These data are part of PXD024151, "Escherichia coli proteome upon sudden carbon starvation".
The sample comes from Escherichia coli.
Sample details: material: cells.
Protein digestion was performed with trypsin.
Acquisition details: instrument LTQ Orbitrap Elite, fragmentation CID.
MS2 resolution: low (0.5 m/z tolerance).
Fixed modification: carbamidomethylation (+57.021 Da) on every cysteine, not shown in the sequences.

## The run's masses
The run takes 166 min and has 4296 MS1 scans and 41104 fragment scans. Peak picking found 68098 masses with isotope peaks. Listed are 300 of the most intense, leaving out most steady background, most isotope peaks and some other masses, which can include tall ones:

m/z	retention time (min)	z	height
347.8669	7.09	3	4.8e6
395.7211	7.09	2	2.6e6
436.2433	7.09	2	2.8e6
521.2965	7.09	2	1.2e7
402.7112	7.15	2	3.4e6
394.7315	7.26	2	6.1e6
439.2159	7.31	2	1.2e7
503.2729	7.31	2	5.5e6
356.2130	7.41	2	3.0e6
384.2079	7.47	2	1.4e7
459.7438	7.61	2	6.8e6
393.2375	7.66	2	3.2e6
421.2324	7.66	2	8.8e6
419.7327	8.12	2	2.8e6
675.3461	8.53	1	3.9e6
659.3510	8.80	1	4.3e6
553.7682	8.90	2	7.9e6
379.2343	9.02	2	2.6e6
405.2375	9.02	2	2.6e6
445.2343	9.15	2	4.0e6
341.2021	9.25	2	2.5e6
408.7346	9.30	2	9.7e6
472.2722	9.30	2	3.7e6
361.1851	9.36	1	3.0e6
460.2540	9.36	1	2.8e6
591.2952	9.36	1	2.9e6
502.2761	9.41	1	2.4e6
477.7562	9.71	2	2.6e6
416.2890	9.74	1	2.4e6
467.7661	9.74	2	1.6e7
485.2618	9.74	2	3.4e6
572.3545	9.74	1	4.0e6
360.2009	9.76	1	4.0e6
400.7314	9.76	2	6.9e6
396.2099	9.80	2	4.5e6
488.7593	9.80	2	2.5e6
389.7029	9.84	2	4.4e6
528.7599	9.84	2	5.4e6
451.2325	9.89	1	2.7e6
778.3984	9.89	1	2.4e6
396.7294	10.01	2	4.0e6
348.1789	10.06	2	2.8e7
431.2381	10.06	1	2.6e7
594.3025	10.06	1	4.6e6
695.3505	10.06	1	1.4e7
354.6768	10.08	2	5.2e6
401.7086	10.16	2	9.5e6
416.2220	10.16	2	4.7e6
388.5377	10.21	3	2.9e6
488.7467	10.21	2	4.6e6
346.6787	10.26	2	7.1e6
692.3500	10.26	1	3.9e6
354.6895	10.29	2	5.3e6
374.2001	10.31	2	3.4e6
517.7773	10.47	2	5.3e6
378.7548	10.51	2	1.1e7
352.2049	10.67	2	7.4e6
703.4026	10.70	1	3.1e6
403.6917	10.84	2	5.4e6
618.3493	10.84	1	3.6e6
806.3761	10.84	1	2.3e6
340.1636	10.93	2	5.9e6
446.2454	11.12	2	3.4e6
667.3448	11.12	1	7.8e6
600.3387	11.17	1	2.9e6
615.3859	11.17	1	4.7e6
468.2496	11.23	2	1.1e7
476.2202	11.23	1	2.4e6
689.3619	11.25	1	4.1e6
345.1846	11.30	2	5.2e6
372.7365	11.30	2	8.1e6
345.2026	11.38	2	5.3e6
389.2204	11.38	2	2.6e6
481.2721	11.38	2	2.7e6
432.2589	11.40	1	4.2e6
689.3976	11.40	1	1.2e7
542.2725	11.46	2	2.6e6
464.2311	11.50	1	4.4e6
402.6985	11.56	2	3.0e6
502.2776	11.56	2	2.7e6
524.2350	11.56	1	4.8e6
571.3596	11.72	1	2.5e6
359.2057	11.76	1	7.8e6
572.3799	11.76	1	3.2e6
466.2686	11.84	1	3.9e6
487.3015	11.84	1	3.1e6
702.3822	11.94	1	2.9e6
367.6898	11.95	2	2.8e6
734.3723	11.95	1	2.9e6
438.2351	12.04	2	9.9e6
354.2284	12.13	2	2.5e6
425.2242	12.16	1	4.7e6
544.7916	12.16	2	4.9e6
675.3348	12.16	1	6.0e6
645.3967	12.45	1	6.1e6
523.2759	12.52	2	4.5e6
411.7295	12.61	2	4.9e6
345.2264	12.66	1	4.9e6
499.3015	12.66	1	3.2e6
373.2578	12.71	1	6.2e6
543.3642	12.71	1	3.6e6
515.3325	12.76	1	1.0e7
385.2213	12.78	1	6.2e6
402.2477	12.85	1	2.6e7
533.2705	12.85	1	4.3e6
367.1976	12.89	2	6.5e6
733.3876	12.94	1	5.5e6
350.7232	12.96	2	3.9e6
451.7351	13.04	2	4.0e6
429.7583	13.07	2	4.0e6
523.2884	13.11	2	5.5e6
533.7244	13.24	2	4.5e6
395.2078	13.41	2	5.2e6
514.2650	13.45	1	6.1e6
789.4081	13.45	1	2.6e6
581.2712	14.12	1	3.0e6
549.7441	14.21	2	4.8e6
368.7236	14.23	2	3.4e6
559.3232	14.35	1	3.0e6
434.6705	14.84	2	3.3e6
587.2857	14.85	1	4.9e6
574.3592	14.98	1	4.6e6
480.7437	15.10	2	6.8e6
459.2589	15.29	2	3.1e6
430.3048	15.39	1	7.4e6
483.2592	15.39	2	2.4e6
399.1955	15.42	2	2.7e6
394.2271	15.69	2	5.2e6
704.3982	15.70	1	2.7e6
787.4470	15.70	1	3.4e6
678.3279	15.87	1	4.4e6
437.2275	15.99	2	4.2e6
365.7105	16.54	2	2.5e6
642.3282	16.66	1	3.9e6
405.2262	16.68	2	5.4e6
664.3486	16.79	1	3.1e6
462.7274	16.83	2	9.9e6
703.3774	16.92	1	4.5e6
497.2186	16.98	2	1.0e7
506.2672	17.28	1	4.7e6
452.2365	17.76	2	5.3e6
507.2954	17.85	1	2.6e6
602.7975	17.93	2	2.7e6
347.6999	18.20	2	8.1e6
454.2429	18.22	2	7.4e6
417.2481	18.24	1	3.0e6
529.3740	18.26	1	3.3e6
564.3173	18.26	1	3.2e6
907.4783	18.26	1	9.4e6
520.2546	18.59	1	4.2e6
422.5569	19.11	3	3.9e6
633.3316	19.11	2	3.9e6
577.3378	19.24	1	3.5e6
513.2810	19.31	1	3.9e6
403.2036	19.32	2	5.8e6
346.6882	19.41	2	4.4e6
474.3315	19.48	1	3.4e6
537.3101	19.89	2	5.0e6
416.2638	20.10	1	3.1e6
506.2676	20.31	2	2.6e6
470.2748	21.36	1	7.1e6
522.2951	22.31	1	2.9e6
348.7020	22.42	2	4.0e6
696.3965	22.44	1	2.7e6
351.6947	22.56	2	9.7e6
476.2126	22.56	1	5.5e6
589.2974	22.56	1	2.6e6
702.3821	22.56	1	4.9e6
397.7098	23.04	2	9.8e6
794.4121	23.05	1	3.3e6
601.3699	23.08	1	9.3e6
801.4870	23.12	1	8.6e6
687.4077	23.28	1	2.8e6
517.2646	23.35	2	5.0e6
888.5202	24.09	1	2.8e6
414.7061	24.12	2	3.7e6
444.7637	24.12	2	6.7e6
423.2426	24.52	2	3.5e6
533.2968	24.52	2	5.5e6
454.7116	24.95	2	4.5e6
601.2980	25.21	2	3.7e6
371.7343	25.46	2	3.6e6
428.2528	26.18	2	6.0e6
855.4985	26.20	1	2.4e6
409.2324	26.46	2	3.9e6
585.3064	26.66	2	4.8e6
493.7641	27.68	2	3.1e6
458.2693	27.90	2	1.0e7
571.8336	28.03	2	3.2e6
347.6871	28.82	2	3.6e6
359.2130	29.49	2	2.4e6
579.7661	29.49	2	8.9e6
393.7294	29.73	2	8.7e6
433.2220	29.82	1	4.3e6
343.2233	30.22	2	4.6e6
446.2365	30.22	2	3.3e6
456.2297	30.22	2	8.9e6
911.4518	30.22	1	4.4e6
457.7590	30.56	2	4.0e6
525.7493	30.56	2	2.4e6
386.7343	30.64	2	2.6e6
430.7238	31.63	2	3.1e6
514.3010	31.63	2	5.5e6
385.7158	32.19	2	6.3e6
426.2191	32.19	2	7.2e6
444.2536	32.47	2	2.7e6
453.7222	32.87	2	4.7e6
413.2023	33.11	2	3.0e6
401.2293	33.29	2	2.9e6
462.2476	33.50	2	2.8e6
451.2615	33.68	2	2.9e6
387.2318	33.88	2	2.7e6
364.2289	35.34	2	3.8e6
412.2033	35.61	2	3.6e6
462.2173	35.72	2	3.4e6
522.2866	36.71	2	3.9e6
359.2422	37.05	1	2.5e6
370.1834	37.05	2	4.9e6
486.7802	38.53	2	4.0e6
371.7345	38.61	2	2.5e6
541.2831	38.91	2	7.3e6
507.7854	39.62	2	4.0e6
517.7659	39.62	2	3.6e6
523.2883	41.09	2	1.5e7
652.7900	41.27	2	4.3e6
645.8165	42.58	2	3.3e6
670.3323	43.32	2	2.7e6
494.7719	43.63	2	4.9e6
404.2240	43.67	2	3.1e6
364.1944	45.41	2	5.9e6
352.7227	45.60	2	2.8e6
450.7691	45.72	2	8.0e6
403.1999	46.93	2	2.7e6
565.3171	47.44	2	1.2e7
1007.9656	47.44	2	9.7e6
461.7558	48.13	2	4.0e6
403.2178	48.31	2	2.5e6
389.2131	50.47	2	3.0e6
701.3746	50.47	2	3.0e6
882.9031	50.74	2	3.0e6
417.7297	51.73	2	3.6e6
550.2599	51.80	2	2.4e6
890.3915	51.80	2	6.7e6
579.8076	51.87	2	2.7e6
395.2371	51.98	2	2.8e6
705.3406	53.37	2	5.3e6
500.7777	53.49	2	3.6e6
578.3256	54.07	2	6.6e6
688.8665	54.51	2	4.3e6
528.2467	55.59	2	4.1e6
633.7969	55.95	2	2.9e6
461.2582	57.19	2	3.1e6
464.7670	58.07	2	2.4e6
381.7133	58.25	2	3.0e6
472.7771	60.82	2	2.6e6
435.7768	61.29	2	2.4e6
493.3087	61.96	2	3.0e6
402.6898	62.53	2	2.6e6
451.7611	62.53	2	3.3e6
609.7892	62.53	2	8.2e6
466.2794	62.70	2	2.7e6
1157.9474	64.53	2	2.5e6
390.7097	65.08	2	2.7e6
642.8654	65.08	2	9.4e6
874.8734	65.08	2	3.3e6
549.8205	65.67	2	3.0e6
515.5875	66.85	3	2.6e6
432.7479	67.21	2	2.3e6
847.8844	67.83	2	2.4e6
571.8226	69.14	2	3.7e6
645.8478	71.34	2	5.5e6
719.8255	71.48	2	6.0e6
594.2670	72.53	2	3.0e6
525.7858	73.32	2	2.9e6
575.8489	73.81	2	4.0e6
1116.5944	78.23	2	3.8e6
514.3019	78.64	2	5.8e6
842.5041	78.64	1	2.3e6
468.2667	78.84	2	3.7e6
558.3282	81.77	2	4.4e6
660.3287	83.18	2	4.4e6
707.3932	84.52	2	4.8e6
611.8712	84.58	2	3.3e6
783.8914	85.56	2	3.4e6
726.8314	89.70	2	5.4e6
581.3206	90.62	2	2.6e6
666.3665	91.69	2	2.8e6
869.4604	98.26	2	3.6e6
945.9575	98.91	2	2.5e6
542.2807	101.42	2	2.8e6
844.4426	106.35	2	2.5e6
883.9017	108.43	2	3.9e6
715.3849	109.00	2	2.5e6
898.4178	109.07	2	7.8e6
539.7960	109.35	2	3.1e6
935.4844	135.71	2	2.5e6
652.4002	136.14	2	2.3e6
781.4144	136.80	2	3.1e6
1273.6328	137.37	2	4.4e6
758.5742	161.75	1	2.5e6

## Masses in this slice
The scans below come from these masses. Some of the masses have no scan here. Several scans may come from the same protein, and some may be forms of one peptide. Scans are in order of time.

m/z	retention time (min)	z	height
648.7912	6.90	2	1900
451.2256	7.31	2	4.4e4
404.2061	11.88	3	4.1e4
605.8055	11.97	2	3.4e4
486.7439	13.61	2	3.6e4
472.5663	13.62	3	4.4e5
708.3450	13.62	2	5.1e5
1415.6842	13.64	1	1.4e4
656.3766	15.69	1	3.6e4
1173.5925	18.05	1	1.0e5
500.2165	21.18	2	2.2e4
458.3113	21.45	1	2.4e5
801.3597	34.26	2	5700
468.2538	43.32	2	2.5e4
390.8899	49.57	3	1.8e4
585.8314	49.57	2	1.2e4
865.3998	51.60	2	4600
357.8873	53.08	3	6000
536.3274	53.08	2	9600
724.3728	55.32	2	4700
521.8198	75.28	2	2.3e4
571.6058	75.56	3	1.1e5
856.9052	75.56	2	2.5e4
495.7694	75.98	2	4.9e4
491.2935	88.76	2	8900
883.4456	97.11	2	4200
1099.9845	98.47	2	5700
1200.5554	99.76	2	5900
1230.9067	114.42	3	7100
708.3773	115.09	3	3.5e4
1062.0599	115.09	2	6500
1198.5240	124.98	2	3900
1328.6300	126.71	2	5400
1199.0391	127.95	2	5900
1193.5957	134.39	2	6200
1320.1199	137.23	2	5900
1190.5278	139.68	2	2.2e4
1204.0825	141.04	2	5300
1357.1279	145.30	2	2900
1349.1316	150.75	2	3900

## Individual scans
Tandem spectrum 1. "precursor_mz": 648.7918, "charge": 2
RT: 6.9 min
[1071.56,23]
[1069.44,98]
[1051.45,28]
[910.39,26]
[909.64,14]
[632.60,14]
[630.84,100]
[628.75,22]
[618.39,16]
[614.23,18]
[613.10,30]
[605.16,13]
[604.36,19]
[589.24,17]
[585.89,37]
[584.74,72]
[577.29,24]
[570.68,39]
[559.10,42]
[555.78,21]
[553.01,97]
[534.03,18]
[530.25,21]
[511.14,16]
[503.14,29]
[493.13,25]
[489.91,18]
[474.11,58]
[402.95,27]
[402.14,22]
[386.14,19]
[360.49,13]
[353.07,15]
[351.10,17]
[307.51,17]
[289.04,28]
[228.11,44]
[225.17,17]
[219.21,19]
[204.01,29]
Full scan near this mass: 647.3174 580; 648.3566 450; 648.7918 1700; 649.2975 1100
Rank 1: VKCSNCEQSGK [fairly high, 90%]
Fragment ions:
204.01 → y(2)+
1069.44 → y(9)+
228.11 → b(2)+
589.24 → b(5)+
402.14 → y(4)-NH3+
530.25 → y(5)-H2O+

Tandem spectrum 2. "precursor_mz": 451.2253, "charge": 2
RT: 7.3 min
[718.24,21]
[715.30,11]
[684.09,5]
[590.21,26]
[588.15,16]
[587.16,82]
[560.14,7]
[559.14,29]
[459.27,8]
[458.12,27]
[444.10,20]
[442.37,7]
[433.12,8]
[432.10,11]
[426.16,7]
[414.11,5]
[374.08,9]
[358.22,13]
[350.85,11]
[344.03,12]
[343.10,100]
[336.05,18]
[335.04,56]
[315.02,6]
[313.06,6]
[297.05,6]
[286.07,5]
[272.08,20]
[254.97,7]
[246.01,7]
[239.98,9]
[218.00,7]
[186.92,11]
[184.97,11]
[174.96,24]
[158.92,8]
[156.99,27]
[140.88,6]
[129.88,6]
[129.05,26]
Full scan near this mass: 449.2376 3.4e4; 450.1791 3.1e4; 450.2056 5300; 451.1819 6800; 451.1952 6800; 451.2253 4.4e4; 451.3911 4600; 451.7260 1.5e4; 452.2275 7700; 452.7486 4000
Rank 1: GEKEDAPR [high, 99%]
Fragment ions:
174.96 → y(1)+
272.08 → y(2)+
343.10 → y(3)+
458.12 → y(4)+
587.16 → y(5)+
715.30 → y(6)+
358.22 → y(6)++
186.92 → b(2)+
315.02 → b(3)+
444.10 → b(4)+
559.14 → b(5)+
156.99 → y(1)-H2O+
254.97 → y(2)-NH3+
297.05 → b(3)-H2O+
426.16 → b(4)-H2O+
158.92 → a(2)+
459.27 → y(4)+ iso1
560.14 → b(5)+ iso1
588.15 → y(5)+ iso1

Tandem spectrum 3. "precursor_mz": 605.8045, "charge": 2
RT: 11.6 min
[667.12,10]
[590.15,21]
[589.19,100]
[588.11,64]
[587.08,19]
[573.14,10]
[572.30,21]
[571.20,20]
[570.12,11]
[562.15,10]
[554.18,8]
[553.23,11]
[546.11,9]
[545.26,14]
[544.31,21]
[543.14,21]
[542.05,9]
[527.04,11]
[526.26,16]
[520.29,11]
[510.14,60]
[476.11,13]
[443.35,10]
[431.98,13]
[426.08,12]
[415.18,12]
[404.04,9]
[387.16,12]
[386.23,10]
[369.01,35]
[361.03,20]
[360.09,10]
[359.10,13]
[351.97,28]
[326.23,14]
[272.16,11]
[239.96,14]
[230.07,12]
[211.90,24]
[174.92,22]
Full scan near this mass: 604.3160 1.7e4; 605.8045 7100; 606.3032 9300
Rank 1: [Gln->pyro-Glu]-QKNAQNPYHK [fairly high, 90%]
Fragment ions:
239.96 → b(2)+
553.23 → b(5)+
667.12 → b(6)+
526.26 → y(4)-H2O+
326.23 → a(3)+

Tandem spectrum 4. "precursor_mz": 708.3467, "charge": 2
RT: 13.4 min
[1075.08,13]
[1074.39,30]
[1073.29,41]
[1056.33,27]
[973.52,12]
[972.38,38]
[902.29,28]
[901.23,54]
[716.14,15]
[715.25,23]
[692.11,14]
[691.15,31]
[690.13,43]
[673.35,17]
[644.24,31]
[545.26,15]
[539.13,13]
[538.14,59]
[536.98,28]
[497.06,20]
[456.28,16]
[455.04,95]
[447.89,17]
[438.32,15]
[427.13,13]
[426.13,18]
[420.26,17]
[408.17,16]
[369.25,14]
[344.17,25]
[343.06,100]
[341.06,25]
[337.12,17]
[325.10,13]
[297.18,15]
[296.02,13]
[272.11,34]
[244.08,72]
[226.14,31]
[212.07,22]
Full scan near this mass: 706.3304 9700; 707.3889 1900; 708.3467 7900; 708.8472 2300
Compared with scan 2, the neutral mass is about 514.24 Da heavier. The peaks in common include scan 2's y(2)+ and y(6)+. Shifted by that mass: scan 2's y(4)+ to 972.38 (y(9)+ here).
Rank 1: EAAATAGEKEDAPR [high, 99%]
Fragment ions:
272.11 → y(2)+
715.25 → y(6)+
901.23 → y(8)+
972.38 → y(9)+
644.24 → y(13)++
426.13 → b(5)-H2O+
497.06 → b(6)-H2O+
1056.33 → b(11)-NH3+
244.08 → a(3)+
325.10 → y(3)-H2O+ or b(4)-H2O+
343.06 → y(3)+ or b(4)+
1073.29 → y(10)+ or b(11)+
902.29 → y(8)+ iso1
973.52 → y(9)+ iso1

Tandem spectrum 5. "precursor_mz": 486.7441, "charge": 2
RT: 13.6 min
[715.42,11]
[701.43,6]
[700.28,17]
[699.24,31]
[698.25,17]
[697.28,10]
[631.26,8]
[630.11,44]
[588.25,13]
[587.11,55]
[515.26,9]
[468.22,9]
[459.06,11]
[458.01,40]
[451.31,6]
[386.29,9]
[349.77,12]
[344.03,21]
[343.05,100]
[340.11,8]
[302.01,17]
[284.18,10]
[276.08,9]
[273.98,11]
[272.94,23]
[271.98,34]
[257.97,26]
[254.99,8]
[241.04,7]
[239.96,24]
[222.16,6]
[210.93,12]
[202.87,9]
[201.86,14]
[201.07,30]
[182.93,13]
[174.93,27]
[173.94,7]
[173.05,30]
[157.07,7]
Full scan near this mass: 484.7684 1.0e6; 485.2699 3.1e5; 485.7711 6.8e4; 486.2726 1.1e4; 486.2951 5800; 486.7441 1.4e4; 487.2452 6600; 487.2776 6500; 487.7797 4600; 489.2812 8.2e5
Against scan 2, this peptide measures about 71.04 Da heavier. Recurring here: scan 2's y(1)+, y(2)+, y(3)+, y(4)+ and y(5)+. Shifted by that mass: scan 2's b(2)+ to 257.97 (b(3)+ here), b(5)+ to 630.11 (b(6)+ here).
Rank 1: AGEKEDAPR [high, 99%]
Fragment ions:
174.93 → y(1)+
271.98 → y(2)+
343.05 → y(3)+
458.01 → y(4)+
587.11 → y(5)+
451.31 → y(8)++
257.97 → b(3)+
630.11 → b(6)+
157.07 → y(1)-H2O+
254.99 → y(2)-NH3+
239.96 → b(3)-H2O+
459.06 → y(4)+ iso1
588.25 → y(5)+ iso1
631.26 → b(6)+ iso1

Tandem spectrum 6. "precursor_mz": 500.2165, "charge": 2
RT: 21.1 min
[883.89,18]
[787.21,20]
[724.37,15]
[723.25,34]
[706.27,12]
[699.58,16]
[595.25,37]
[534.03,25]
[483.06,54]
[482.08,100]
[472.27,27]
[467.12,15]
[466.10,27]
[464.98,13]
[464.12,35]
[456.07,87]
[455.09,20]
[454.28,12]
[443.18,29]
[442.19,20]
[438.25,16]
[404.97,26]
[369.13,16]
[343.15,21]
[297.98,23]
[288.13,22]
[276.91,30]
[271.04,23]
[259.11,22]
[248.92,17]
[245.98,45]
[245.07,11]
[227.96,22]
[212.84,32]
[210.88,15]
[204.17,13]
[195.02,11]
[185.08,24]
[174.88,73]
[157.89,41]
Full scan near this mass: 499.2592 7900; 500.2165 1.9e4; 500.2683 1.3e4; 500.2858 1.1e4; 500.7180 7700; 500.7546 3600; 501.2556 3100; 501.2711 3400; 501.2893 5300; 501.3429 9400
Rank 1: M[Oxidation]EQEGYAR [high, 99%]
Fragment ions:
174.88 → y(1)+
245.98 → y(2)+
466.10 → y(4)+
595.25 → y(5)+
297.98 → y(5)++
723.25 → y(6)+
276.91 → b(2)+
404.97 → b(3)+
534.03 → b(4)+
227.96 → y(2)-H2O+
248.92 → a(2)+
724.37 → y(6)+ iso1

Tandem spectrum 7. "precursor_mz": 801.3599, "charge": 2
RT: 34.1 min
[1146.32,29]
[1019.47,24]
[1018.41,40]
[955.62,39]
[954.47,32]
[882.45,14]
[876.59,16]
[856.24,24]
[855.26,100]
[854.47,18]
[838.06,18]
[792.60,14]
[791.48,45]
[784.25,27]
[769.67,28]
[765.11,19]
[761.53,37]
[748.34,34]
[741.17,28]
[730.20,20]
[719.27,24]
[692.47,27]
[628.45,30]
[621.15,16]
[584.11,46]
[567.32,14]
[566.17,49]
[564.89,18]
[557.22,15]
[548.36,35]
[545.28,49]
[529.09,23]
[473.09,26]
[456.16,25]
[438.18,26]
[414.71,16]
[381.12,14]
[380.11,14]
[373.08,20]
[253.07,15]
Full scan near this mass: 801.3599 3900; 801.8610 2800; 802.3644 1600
Rank 1: [Gln->pyro-Glu]-QTDKQYYM[Oxidation]NQQR [fairly high, 90%]
Fragment ions:
545.28 → y(4)+
692.47 → y(5)+
855.26 → y(6)+
1018.41 → y(7)+
1146.32 → y(8)+
456.16 → b(4)+
584.11 → b(5)+
438.18 → b(4)-H2O+
566.17 → b(5)-H2O+
730.20 → b(6)-NH3+
719.27 → a(6)+
856.24 → y(6)+ iso1
1019.47 → y(7)+ iso1

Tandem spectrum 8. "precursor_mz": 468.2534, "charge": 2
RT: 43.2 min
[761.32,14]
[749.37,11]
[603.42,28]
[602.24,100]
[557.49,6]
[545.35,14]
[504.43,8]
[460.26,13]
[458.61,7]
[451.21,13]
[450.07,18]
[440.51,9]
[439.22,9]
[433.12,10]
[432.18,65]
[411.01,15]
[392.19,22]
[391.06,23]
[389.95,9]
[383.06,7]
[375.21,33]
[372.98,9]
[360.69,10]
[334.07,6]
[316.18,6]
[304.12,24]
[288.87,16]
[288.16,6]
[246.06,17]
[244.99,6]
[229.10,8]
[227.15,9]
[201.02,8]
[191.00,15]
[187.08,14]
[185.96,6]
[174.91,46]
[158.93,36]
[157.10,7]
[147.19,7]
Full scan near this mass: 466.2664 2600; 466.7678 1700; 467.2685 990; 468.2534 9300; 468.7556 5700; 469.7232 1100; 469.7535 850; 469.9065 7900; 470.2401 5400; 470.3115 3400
Rank 1: DAFGIKER [high, 99%]
Fragment ions:
174.91 → y(1)+
304.12 → y(2)+
432.18 → y(3)+
545.35 → y(4)+
602.24 → y(5)+
749.37 → y(6)+
375.21 → y(6)++
187.08 → b(2)+
334.07 → b(3)+
391.06 → b(4)+
761.32 → b(7)+
157.10 → y(1)-H2O+
316.18 → b(3)-H2O+
158.93 → a(2)+
433.12 → y(3)+ iso1
603.42 → y(5)+ iso1

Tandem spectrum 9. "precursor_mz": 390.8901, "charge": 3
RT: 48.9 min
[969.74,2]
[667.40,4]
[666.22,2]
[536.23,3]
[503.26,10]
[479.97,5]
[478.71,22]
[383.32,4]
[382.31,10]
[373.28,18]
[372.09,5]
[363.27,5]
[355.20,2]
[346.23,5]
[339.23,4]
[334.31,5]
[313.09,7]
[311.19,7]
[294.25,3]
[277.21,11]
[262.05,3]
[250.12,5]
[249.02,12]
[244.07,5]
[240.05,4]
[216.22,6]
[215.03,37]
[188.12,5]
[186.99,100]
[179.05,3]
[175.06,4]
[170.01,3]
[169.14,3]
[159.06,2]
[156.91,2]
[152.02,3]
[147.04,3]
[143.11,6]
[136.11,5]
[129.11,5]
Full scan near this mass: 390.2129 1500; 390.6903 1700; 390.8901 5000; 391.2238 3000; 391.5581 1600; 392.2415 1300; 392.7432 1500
Rank 1: RTLGADALEPK [high, 98%]
Fragment ions:
147.04 → y(1)+
244.07 → y(2)+
373.28 → y(3)+
186.99 → y(3)++
215.03 → b(4)++
355.20 → y(3)-H2O+
240.05 → b(2)-H2O+
667.40 → b(7)-H2O+

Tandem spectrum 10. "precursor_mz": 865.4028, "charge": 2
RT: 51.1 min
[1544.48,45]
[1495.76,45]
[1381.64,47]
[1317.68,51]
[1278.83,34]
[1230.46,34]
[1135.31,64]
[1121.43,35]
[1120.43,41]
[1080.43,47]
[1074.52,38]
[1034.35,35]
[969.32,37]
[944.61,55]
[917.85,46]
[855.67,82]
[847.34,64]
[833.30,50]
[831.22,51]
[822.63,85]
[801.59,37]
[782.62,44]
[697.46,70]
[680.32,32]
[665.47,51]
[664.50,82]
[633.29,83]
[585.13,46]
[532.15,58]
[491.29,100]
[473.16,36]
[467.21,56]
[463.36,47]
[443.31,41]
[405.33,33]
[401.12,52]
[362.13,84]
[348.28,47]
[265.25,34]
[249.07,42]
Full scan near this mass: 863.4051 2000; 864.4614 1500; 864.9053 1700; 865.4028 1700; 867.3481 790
Rank 1: LASVDQFRDSM[Oxidation]DNSK picked at isotope +1 [very low, 35%]
Fragment ions:
348.28 → y(3)+
463.36 → y(4)+
697.46 → y(6)+
1544.48 → y(13)+
1381.64 → b(12)+
1495.76 → b(13)+
855.67 → prec-H2O++

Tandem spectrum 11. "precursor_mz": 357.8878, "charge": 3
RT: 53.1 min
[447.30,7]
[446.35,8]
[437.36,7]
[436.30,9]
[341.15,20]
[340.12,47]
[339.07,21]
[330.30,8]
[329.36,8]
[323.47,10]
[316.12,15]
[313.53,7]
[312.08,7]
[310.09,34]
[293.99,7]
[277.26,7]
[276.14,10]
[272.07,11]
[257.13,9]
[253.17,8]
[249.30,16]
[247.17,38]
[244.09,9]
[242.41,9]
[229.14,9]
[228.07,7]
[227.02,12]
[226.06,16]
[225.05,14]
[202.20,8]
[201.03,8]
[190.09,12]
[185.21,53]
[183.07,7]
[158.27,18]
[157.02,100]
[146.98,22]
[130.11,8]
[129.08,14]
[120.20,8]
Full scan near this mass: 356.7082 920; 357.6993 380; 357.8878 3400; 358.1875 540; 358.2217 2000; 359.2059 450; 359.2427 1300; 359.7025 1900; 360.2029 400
Rank 1: ALLKEAGLEK [fairly high, 95%]
Fragment ions:
146.98 → y(1)+
276.14 → y(2)+
446.35 → y(4)+
185.21 → b(2)+
129.08 → y(1)-H2O+
157.02 → a(2)+

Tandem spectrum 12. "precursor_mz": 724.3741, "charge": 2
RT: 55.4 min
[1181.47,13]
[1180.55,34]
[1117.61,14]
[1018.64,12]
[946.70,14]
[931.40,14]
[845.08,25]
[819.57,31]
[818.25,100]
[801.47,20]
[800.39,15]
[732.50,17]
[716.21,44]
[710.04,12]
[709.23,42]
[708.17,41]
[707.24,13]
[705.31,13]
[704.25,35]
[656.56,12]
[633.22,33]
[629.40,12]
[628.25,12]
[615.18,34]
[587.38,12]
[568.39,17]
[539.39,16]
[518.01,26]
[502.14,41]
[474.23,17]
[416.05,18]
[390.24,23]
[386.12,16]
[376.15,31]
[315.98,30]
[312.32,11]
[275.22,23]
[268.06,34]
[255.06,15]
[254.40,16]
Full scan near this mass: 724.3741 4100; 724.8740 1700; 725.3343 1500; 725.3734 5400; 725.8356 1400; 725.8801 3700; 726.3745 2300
Rank 1: [Gln->pyro-Glu]-QRYATLSGTNTPR [fairly high, 90%]
Fragment ions:
732.50 → y(7)+
1180.55 → y(11)+
268.06 → b(2)+
502.14 → b(4)+
716.21 → b(6)+
255.06 → y(2)-NH3+
474.23 → a(4)+
628.25 → y(6)-NH3+ or b(12)-H2O++
1181.47 → y(11)+ iso1

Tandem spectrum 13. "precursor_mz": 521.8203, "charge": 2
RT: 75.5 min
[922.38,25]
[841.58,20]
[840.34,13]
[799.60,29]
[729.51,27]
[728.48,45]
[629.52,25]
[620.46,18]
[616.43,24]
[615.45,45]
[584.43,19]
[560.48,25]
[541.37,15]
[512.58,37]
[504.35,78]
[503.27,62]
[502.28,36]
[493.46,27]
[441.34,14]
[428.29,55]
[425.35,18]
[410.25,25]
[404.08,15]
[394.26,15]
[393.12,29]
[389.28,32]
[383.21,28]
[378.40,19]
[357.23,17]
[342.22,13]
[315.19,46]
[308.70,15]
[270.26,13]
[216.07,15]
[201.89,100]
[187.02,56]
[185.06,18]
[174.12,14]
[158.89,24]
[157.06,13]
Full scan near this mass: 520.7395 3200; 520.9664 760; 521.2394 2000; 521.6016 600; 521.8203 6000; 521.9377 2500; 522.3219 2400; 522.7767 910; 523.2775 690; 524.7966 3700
Rank 1: SNILIINGAK [high, 99%]
Fragment ions:
389.28 → y(4)+
502.28 → y(5)+
615.45 → y(6)+
728.48 → y(7)+
841.58 → y(8)+
315.19 → b(3)+
428.29 → b(4)+
541.37 → b(5)+
185.06 → b(2)-NH3+
410.25 → b(4)-H2O+
174.12 → a(2)+
512.58 → prec-H2O++
616.43 → y(6)+ iso1
729.51 → y(7)+ iso1

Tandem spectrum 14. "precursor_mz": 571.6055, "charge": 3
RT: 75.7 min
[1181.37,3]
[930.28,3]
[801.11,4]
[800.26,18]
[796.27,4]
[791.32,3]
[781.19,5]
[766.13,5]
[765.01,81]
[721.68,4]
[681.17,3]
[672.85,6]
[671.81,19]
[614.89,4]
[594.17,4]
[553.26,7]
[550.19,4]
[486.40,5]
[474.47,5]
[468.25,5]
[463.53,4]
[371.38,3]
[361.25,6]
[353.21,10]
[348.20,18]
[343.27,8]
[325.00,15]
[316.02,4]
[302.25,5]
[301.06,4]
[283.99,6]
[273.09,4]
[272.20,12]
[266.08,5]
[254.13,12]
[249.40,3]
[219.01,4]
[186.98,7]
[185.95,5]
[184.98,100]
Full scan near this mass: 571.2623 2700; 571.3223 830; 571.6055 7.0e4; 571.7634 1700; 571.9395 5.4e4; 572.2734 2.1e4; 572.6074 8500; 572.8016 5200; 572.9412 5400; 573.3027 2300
Rank 1: LASVDQFRDSMDNSK [high, 99%]
Fragment ions:
348.20 → y(3)+
594.17 → y(5)+
681.17 → y(6)+
796.27 → y(7)+
550.19 → y(9)++
671.81 → y(11)++
721.68 → y(12)++
765.01 → y(13)++
800.26 → y(14)++
184.98 → b(2)+
272.20 → b(3)+
371.38 → b(4)+
486.40 → b(5)+
254.13 → b(3)-H2O+
353.21 → b(4)-H2O+
343.27 → a(4)+

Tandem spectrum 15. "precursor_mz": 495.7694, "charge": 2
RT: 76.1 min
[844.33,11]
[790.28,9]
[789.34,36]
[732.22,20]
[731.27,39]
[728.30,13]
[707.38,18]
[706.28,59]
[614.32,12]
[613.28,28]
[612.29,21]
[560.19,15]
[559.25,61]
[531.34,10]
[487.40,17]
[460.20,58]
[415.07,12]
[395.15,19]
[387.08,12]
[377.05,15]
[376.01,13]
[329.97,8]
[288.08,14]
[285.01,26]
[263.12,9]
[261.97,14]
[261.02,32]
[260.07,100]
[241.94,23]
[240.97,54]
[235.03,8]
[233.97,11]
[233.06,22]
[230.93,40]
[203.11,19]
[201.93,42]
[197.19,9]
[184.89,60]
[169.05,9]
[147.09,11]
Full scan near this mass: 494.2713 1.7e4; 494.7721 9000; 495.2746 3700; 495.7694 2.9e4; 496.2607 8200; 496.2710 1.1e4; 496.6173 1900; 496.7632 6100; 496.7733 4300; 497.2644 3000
Rank 1: SNT[Dehydrated]FVAELK [fairly high, 90%]
Fragment ions:
147.09 → y(1)+
260.07 → y(2)+
460.20 → y(4)+
230.93 → y(4)++
559.25 → y(5)+
706.28 → y(6)+
789.34 → y(7)+
395.15 → y(7)++
201.93 → b(2)+
285.01 → b(3)+
731.27 → b(7)+
844.33 → b(8)+
184.89 → b(2)-NH3+
415.07 → b(4)-NH3+
560.19 → y(5)+ iso1
707.38 → y(6)+ iso1
732.22 → b(7)+ iso1
790.28 → y(7)+ iso1

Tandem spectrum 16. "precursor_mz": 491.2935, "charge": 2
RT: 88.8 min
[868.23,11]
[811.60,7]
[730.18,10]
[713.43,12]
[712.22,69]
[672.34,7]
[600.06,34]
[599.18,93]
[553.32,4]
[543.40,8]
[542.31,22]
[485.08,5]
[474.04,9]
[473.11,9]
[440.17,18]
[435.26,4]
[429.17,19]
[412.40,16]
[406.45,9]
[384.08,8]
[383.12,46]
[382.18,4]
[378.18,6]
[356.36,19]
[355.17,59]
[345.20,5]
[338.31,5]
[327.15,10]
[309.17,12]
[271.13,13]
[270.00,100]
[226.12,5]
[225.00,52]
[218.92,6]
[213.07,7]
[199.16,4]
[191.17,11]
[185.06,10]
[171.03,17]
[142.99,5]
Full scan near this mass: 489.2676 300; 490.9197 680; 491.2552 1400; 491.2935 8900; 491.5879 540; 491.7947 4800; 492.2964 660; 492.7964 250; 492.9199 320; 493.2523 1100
Rank 1: IGVLGLN[Ammonia-loss]GAGK [medium, 70%]
Fragment ions:
429.17 → y(5)+
542.31 → y(6)+
599.18 → y(7)+
712.22 → y(8)+
406.45 → y(9)++
868.23 → y(10)+
171.03 → b(2)+
270.00 → b(3)+
383.12 → b(4)+
440.17 → b(5)+
553.32 → b(6)+
142.99 → a(2)+
355.17 → a(4)+
384.08 → b(4)+ iso1
543.40 → y(6)+ iso1
600.06 → y(7)+ iso1

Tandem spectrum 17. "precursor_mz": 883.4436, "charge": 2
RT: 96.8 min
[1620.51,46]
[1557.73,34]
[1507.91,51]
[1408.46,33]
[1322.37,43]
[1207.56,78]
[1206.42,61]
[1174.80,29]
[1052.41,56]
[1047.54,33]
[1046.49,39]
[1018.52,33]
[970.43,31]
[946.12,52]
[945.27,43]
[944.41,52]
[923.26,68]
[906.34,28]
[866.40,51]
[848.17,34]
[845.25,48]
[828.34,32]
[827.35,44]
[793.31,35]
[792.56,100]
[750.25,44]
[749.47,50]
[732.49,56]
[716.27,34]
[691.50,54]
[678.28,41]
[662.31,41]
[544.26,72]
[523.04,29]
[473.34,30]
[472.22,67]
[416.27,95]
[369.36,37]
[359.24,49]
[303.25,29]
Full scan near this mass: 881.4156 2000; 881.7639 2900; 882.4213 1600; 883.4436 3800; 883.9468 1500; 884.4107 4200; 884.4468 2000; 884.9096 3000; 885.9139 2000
Rank 1: VVDMM[Oxidation]ETGSNDVLVIK [medium, 70%] / VVDM[Oxidation]METGSNDVLVIK [very low, 20%]
Positional isomers that this scan does not fully resolve.
Fragment ions (first sequence):
359.24 → y(3)+
472.22 → y(4)+
944.41 → y(9)+
523.04 → y(10)++
1174.80 → y(11)+

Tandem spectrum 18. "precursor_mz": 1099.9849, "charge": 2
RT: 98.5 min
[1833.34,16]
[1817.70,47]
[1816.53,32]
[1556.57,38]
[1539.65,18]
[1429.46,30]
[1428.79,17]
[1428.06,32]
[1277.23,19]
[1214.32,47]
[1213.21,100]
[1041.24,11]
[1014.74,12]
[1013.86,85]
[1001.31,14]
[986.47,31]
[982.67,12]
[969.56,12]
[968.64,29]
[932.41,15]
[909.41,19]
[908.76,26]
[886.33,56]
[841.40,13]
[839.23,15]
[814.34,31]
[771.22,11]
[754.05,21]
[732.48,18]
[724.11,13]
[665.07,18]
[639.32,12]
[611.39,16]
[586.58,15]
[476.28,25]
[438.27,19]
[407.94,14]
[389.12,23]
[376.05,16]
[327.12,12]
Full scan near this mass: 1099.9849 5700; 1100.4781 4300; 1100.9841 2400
Rank 1: ATPLPYQSQPDDSCDWYR [fairly high, 90%]
Fragment ions:
639.32 → y(4)+
886.33 → y(6)+
1001.31 → y(7)+
1213.21 → y(9)+
1428.79 → y(11)+
1556.57 → y(12)+
1816.53 → y(14)+
908.76 → y(14)++
1013.86 → y(16)++
771.22 → b(7)+
986.47 → b(9)+
1539.65 → y(12)-NH3+
841.40 → b(8)-NH3+
968.64 → b(9)-H2O+
969.56 → b(9)-H2O+ iso1
1214.32 → y(9)+ iso1

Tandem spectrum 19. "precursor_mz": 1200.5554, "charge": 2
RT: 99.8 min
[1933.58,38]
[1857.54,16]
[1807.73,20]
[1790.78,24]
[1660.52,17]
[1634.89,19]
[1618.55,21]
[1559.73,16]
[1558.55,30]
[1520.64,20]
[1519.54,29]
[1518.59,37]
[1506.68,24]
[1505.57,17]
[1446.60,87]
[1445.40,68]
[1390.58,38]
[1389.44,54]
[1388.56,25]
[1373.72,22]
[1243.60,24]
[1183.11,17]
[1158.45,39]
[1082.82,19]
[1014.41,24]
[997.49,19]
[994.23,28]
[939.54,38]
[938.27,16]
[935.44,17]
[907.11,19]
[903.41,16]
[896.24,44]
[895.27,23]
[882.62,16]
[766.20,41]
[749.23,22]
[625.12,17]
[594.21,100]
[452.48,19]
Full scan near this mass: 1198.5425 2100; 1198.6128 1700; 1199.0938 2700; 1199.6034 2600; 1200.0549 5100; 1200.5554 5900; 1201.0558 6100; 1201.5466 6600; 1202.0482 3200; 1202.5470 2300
Rank 1: no confident match

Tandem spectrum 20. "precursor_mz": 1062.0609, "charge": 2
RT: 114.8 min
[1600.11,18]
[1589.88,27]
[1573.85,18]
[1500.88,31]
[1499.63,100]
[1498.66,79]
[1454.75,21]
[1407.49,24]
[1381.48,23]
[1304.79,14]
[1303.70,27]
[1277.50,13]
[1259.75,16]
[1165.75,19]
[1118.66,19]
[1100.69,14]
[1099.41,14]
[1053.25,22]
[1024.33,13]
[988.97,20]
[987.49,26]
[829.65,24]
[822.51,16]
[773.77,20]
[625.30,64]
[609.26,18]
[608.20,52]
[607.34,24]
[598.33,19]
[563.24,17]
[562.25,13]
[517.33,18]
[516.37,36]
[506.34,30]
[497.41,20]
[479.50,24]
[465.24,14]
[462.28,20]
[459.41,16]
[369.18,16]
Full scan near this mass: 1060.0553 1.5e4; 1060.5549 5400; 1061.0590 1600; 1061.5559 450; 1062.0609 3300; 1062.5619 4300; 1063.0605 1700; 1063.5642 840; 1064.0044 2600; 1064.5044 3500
Rank 1: EEQHTPVSDISALTVGQALK [high, 99%]
Fragment ions:
459.41 → y(4)+
516.37 → y(5)+
829.65 → y(8)+
987.49 → y(10)+
1100.69 → y(11)+
1498.66 → y(15)+
1600.11 → y(16)+
625.30 → b(5)+
1407.49 → b(13)+
598.33 → y(6)-NH3+
369.18 → b(3)-H2O+
506.34 → b(4)-H2O+
607.34 → b(5)-H2O+
1118.66 → b(10)-H2O+
1277.50 → b(12)-NH3+
1589.88 → b(15)-H2O+
608.20 → b(5)-NH3+ or y(12)++
1053.25 → prec-H2O++

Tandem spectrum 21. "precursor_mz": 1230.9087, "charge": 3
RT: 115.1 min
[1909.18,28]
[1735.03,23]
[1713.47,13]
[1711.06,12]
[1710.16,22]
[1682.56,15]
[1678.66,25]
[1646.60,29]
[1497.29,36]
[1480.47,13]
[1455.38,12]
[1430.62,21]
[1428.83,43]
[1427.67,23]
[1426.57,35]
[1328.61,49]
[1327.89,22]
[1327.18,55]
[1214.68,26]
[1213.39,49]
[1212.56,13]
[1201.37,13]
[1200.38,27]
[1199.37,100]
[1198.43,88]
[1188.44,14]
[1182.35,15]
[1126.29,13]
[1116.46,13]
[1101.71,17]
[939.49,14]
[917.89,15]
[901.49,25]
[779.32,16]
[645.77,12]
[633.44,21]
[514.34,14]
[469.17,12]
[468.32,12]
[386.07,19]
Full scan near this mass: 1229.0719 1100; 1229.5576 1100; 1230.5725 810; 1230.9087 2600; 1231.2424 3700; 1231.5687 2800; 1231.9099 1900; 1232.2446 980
Rank 1: none found

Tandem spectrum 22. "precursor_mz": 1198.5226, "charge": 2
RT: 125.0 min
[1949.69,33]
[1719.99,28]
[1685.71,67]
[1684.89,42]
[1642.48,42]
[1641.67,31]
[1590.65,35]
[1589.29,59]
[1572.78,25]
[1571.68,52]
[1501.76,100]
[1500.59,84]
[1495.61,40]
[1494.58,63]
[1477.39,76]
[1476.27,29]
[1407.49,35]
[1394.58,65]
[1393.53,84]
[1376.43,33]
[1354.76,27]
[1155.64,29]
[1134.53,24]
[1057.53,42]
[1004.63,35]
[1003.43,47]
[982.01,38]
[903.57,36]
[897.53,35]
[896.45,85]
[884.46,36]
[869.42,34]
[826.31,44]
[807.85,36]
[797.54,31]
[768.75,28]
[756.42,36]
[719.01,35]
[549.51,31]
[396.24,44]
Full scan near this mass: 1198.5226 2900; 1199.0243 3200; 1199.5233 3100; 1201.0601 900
Rank 1: [Gln->pyro-Glu]-QKLDTWFSEM[Oxidation]QPVEETQDGE [fairly high, 90%]
Fragment ions:
1003.43 → y(9)+
1407.49 → y(12)+
1494.58 → y(13)+
1641.67 → y(14)+
1393.53 → b(11)+
884.46 → b(7)-H2O+
1571.68 → b(13)-H2O+
1394.58 → b(11)+ iso1
1495.61 → y(13)+ iso1
1572.78 → b(13)-H2O+ iso1

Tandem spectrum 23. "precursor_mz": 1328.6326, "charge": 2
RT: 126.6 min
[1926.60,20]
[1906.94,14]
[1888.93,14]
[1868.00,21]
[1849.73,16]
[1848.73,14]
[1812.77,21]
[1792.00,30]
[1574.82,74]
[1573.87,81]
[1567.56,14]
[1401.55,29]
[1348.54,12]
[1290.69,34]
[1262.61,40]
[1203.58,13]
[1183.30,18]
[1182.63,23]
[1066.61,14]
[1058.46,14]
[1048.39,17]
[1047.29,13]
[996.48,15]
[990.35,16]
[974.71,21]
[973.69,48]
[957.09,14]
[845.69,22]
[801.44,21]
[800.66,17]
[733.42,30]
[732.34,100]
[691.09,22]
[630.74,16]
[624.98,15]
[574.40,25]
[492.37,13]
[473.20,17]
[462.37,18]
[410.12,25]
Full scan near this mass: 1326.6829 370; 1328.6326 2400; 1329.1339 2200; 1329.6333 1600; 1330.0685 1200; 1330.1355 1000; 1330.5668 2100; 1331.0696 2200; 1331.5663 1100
Rank 1: QYCPVCGSMPVSSMVQIGTTQGLR [fairly high, 90%]
Fragment ions:
473.20 → y(4)+
574.40 → y(5)+
732.34 → y(7)+
845.69 → y(8)+
973.69 → y(9)+
1203.58 → y(11)+
1290.69 → y(12)+
1573.87 → y(15)+
1792.00 → y(17)+
1848.73 → y(18)+
1183.30 → y(22)++
1066.61 → b(9)-NH3+
1262.61 → b(11)-NH3+
1348.54 → b(12)-H2O+
1567.56 → b(14)-NH3+
1906.94 → b(17)-H2O+
733.42 → y(7)+ iso1
974.71 → y(9)+ iso1
1574.82 → y(15)+ iso1
1849.73 → y(18)+ iso1

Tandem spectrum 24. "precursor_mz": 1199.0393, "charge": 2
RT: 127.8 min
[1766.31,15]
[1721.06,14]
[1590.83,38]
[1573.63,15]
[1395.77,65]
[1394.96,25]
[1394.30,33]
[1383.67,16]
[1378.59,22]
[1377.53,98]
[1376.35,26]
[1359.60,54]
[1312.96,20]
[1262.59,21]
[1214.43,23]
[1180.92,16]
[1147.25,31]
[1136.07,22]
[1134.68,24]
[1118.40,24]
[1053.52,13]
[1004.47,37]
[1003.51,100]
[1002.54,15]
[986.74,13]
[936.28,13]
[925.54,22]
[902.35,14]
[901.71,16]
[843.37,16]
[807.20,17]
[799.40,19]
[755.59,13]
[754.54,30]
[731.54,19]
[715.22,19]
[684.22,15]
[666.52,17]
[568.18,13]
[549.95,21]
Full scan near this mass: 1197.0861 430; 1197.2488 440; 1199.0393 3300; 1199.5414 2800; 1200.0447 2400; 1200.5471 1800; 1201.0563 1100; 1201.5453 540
Rank 1: QKLDTWFSEMQPVEETQDGE [low, 60%]
Fragment ions:
807.20 → y(7)+
1003.51 → y(9)+
1262.59 → y(11)+
1590.83 → b(13)+
568.18 → b(5)-H2O+
754.54 → b(6)-H2O+
901.71 → b(7)-H2O+
902.35 → b(7)-NH3+
1118.40 → b(9)-NH3+
755.59 → b(6)-H2O+ iso1
1004.47 → y(9)+ iso1

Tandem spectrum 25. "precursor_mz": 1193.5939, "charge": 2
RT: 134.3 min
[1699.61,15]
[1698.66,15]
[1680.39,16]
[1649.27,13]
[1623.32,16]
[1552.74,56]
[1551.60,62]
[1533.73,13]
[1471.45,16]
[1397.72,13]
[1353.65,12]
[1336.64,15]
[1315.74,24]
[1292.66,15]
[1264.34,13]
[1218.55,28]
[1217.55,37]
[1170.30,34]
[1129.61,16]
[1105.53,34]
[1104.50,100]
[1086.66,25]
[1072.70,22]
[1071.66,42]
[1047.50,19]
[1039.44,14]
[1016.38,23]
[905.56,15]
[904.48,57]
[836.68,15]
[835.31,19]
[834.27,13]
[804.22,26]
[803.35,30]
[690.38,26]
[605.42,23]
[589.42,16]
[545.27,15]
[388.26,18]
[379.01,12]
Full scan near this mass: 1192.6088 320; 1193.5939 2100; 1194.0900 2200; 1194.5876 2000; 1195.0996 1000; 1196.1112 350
Rank 1: SINLMEM[Oxidation]PGLNVGYLSYNVQK [medium, 70%] / SINLM[Oxidation]EMPGLNVGYLSYNVQK [very low, 15%]
Positional isomers that this scan does not fully resolve.
Fragment ions (first sequence):
1071.66 → y(9)+
1170.30 → y(10)+
1397.72 → y(12)+
1551.60 → y(14)+
1698.66 → y(15)+
835.31 → b(7)+
1315.74 → b(12)+
834.27 → y(7)-NH3+
690.38 → y(12)-H2O++
1533.73 → y(14)-H2O+
904.48 → a(8)+
1072.70 → y(9)+ iso1
1552.74 → y(14)+ iso1
1699.61 → y(15)+ iso1

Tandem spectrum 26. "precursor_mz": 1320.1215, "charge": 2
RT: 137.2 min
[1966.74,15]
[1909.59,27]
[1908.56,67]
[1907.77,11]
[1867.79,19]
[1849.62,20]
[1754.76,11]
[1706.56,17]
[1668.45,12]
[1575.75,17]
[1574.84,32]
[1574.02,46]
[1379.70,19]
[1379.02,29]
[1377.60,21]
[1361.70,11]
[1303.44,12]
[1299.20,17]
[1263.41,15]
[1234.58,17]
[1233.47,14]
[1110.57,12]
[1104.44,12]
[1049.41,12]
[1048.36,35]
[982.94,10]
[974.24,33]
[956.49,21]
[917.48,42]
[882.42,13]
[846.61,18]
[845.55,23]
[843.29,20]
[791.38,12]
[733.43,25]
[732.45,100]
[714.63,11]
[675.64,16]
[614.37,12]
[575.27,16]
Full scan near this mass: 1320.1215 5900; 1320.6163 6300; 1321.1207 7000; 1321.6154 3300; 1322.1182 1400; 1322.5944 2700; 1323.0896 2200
Compared with scan 23, this peptide measures about 17.02 Da lighter. Shared peaks include scan 23's y(7)+, y(8)+ and y(15)+.
Rank 1: [Gln->pyro-Glu]-QYCPVCGSMPVSSMVQIGTTQGLR [fairly high, 90%]
Fragment ions:
675.64 → y(6)+
732.45 → y(7)+
845.55 → y(8)+
1377.60 → y(13)+
1574.02 → y(15)+
791.38 → b(6)+
1907.77 → b(17)+
956.49 → y(9)-NH3+
614.37 → b(5)-NH3+
917.48 → b(8)-H2O+
1048.36 → b(9)-H2O+
1234.58 → a(11)+
733.43 → y(7)+ iso1
1574.84 → y(15)+ iso1

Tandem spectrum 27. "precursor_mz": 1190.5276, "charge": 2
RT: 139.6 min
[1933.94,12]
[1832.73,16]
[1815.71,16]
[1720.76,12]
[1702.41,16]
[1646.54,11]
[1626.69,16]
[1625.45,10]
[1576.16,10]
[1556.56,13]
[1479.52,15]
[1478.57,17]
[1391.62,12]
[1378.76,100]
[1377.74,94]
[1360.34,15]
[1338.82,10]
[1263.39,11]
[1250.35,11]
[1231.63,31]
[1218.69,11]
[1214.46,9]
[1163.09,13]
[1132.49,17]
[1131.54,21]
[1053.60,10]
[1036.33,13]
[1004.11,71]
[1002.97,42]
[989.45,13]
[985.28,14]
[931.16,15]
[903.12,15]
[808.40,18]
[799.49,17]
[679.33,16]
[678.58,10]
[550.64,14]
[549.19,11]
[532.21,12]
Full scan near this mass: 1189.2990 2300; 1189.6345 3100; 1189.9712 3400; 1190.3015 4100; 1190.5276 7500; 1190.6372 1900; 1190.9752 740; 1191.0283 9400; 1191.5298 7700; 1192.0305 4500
Against scan 22, this peptide measures about 15.99 Da lighter. Moved by the same mass: scan 22's b(11)+ to 1377.74, y(12)+ to 1391.62, y(13)+ to 1478.57, y(14)+ to 1625.45.
Rank 1: [Gln->pyro-Glu]-QKLDTWFSEMQPVEETQDGE [fairly high, 90%]
Fragment ions:
549.19 → y(5)+
1131.54 → y(10)+
1391.62 → y(12)+
1478.57 → y(13)+
1625.45 → y(14)+
989.45 → b(8)+
1377.74 → b(11)+
532.21 → y(5)-NH3+
985.28 → y(9)-H2O+
1231.63 → b(10)-H2O+
1556.56 → b(13)-NH3+
1132.49 → y(10)+ iso1
1378.76 → b(11)+ iso1
1479.52 → y(13)+ iso1

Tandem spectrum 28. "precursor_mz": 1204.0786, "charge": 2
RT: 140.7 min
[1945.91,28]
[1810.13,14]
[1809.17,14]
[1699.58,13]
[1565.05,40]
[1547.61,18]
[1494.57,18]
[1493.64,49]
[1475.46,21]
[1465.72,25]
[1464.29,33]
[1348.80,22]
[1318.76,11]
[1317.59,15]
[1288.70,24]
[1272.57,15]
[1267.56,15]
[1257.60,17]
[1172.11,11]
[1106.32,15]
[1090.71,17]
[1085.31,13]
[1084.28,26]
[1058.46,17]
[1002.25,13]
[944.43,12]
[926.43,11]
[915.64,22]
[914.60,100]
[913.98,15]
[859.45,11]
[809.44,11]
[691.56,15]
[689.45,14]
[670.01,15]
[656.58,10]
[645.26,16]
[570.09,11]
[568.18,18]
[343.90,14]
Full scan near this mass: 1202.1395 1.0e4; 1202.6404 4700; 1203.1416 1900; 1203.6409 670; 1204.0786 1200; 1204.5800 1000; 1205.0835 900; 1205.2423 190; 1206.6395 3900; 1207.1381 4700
Rank 1: VSGGSYEYFEGM[Oxidation]GLPELISEVK [low, 60%]
Fragment ions:
914.60 → y(8)+
1288.70 → y(12)+
1565.05 → y(14)+
1493.64 → b(14)+
1945.91 → b(18)+
915.64 → y(8)+ iso1
1494.57 → b(14)+ iso1

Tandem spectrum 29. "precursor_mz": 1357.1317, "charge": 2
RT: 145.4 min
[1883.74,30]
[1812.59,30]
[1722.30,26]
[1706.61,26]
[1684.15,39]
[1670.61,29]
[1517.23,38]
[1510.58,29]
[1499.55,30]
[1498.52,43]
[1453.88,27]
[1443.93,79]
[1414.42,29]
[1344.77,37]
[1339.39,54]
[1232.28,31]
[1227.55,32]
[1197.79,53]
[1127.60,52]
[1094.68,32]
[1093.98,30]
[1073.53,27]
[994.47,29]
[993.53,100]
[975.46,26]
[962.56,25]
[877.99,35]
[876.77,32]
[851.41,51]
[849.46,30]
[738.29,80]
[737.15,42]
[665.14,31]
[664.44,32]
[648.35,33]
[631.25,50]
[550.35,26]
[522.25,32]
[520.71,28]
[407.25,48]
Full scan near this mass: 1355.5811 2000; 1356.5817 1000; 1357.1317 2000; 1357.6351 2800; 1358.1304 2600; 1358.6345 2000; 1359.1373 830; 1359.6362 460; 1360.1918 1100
Rank 1: [Gln->pyro-Glu]-QVSGM[Oxidation]EYTLCNSFGFGGTNGSLIFK [fairly high, 90%]
Fragment ions:
407.25 → y(3)+
664.44 → y(6)+
993.53 → y(10)+
1197.79 → y(12)+
1344.77 → y(13)+
631.25 → b(6)+
975.46 → y(10)-H2O+
994.47 → y(10)+ iso1

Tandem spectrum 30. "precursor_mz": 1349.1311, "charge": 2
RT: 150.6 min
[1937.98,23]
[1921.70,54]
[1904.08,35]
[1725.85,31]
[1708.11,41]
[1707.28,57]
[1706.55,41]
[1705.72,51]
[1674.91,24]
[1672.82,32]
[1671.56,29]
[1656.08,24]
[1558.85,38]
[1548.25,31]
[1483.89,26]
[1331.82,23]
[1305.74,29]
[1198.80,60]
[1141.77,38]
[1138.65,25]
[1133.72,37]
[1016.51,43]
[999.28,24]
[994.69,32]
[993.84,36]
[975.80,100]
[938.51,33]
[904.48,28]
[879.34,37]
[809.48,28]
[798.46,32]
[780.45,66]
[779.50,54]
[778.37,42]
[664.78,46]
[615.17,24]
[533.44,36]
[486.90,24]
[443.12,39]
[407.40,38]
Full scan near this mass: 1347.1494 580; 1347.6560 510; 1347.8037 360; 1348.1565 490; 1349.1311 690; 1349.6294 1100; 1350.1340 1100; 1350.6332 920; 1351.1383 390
Compared with scan 29, this peptide measures about 16.00 Da lighter. Shared peaks include that scan's y(3)+ and y(10)+. Moved by the same mass: scan 29's b(6)+ to 615.17.
Rank 1: [Gln->pyro-Glu]-QVSGMEYTLCNSFGFGGTNGSLIFK [fairly high, 90%]
Fragment ions:
407.40 → y(3)+
993.84 → y(10)+
1705.72 → y(16)+
615.17 → b(6)+
879.34 → b(8)+
778.37 → b(7)+ or y(7)+
1706.55 → y(16)+ iso1

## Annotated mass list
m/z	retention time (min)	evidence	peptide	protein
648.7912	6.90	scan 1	VKCSNCEQSGK	fdhE
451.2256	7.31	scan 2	GEKEDAPR	proQ
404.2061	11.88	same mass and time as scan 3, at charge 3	[Gln->pyro-Glu]-QKNAQNPYHK	dppA
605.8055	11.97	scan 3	[Gln->pyro-Glu]-QKNAQNPYHK	dppA
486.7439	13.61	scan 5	AGEKEDAPR	proQ
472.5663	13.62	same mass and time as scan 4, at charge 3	EAAATAGEKEDAPR	proQ
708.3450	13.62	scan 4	EAAATAGEKEDAPR	proQ
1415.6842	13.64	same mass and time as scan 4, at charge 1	EAAATAGEKEDAPR	proQ
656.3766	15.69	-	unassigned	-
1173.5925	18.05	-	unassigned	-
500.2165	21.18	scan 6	M[Oxidation]EQEGYAR	fdhE
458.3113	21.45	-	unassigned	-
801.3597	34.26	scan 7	[Gln->pyro-Glu]-QTDKQYYM[Oxidation]NQQR	eptC
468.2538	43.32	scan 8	DAFGIKER	rimM
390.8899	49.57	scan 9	RTLGADALEPK	ettA
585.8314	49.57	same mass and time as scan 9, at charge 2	RTLGADALEPK	ettA
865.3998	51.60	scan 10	LASVDQFRDSM[Oxidation]DNSK picked at isotope +1 (only a guess)	ettA, if the peptide is right
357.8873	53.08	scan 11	ALLKEAGLEK	dppA
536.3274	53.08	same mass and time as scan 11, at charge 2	ALLKEAGLEK	dppA
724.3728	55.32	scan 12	[Gln->pyro-Glu]-QRYATLSGTNTPR	dcp
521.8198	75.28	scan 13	SNILIINGAK	mdaB
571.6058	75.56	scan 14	LASVDQFRDSMDNSK	ettA
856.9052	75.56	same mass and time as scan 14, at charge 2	LASVDQFRDSMDNSK	ettA
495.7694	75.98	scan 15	SNT[Dehydrated]FVAELK	mdh
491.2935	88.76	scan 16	IGVLGLN[Ammonia-loss]GAGK (uncertain)	ettA, if the peptide is right
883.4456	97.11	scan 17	VVDMM[Oxidation]ETGSNDVLVIK (site uncertain)	rimM
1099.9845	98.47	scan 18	ATPLPYQSQPDDSCDWYR	gudD
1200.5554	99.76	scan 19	unassigned	-
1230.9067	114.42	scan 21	unassigned	-
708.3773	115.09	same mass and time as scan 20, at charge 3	EEQHTPVSDISALTVGQALK	proQ
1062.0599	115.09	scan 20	EEQHTPVSDISALTVGQALK	proQ
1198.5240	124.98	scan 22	[Gln->pyro-Glu]-QKLDTWFSEM[Oxidation]QPVEETQDGE	engB
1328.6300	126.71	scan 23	QYCPVCGSMPVSSMVQIGTTQGLR	fdhE
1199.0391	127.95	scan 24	QKLDTWFSEMQPVEETQDGE (uncertain)	engB, if the peptide is right
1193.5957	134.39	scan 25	SINLMEM[Oxidation]PGLNVGYLSYNVQK (site uncertain)	dppA
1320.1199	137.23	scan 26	[Gln->pyro-Glu]-QYCPVCGSMPVSSMVQIGTTQGLR	fdhE
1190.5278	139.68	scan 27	[Gln->pyro-Glu]-QKLDTWFSEMQPVEETQDGE	engB
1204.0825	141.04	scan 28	VSGGSYEYFEGM[Oxidation]GLPELISEVK (uncertain)	dppA, if the peptide is right
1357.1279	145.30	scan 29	[Gln->pyro-Glu]-QVSGM[Oxidation]EYTLCNSFGFGGTNGSLIFK	fabF
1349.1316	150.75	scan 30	[Gln->pyro-Glu]-QVSGMEYTLCNSFGFGGTNGSLIFK	fabF

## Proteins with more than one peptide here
- Scans 1, 6, 23 and 26: 3 peptides of Protein FdhE (fdhE, P13024). These scans cover residues 188-211, 227-237 and 289-296 of its 309 residues.
- Scans 2, 4, 5 and 20: 4 peptides of RNA chaperone ProQ (proQ, P45577). These scans cover residues 123-136 and 174-193 of its 232 residues.
- Scans 3, 11 and 25: 3 peptides of Dipeptide-binding protein (dppA, P23847). These scans cover residues 125-134, 281-301 and 361-370 of its 535 residues. Scan 28 may belong here too.
- Scans 8 and 17: 2 peptides of Ribosome maturation factor RimM (rimM, P0A7X8). These scans cover residues 127-142 and 147-154 of its 182 residues.
- Scans 9 and 14: 2 peptides of Energy-dependent translational throttle protein EttA (ettA, P0A9W4). These scans cover residues 388-402 and 536-546 of its 555 residues. Scans 10 and 16 may belong here too.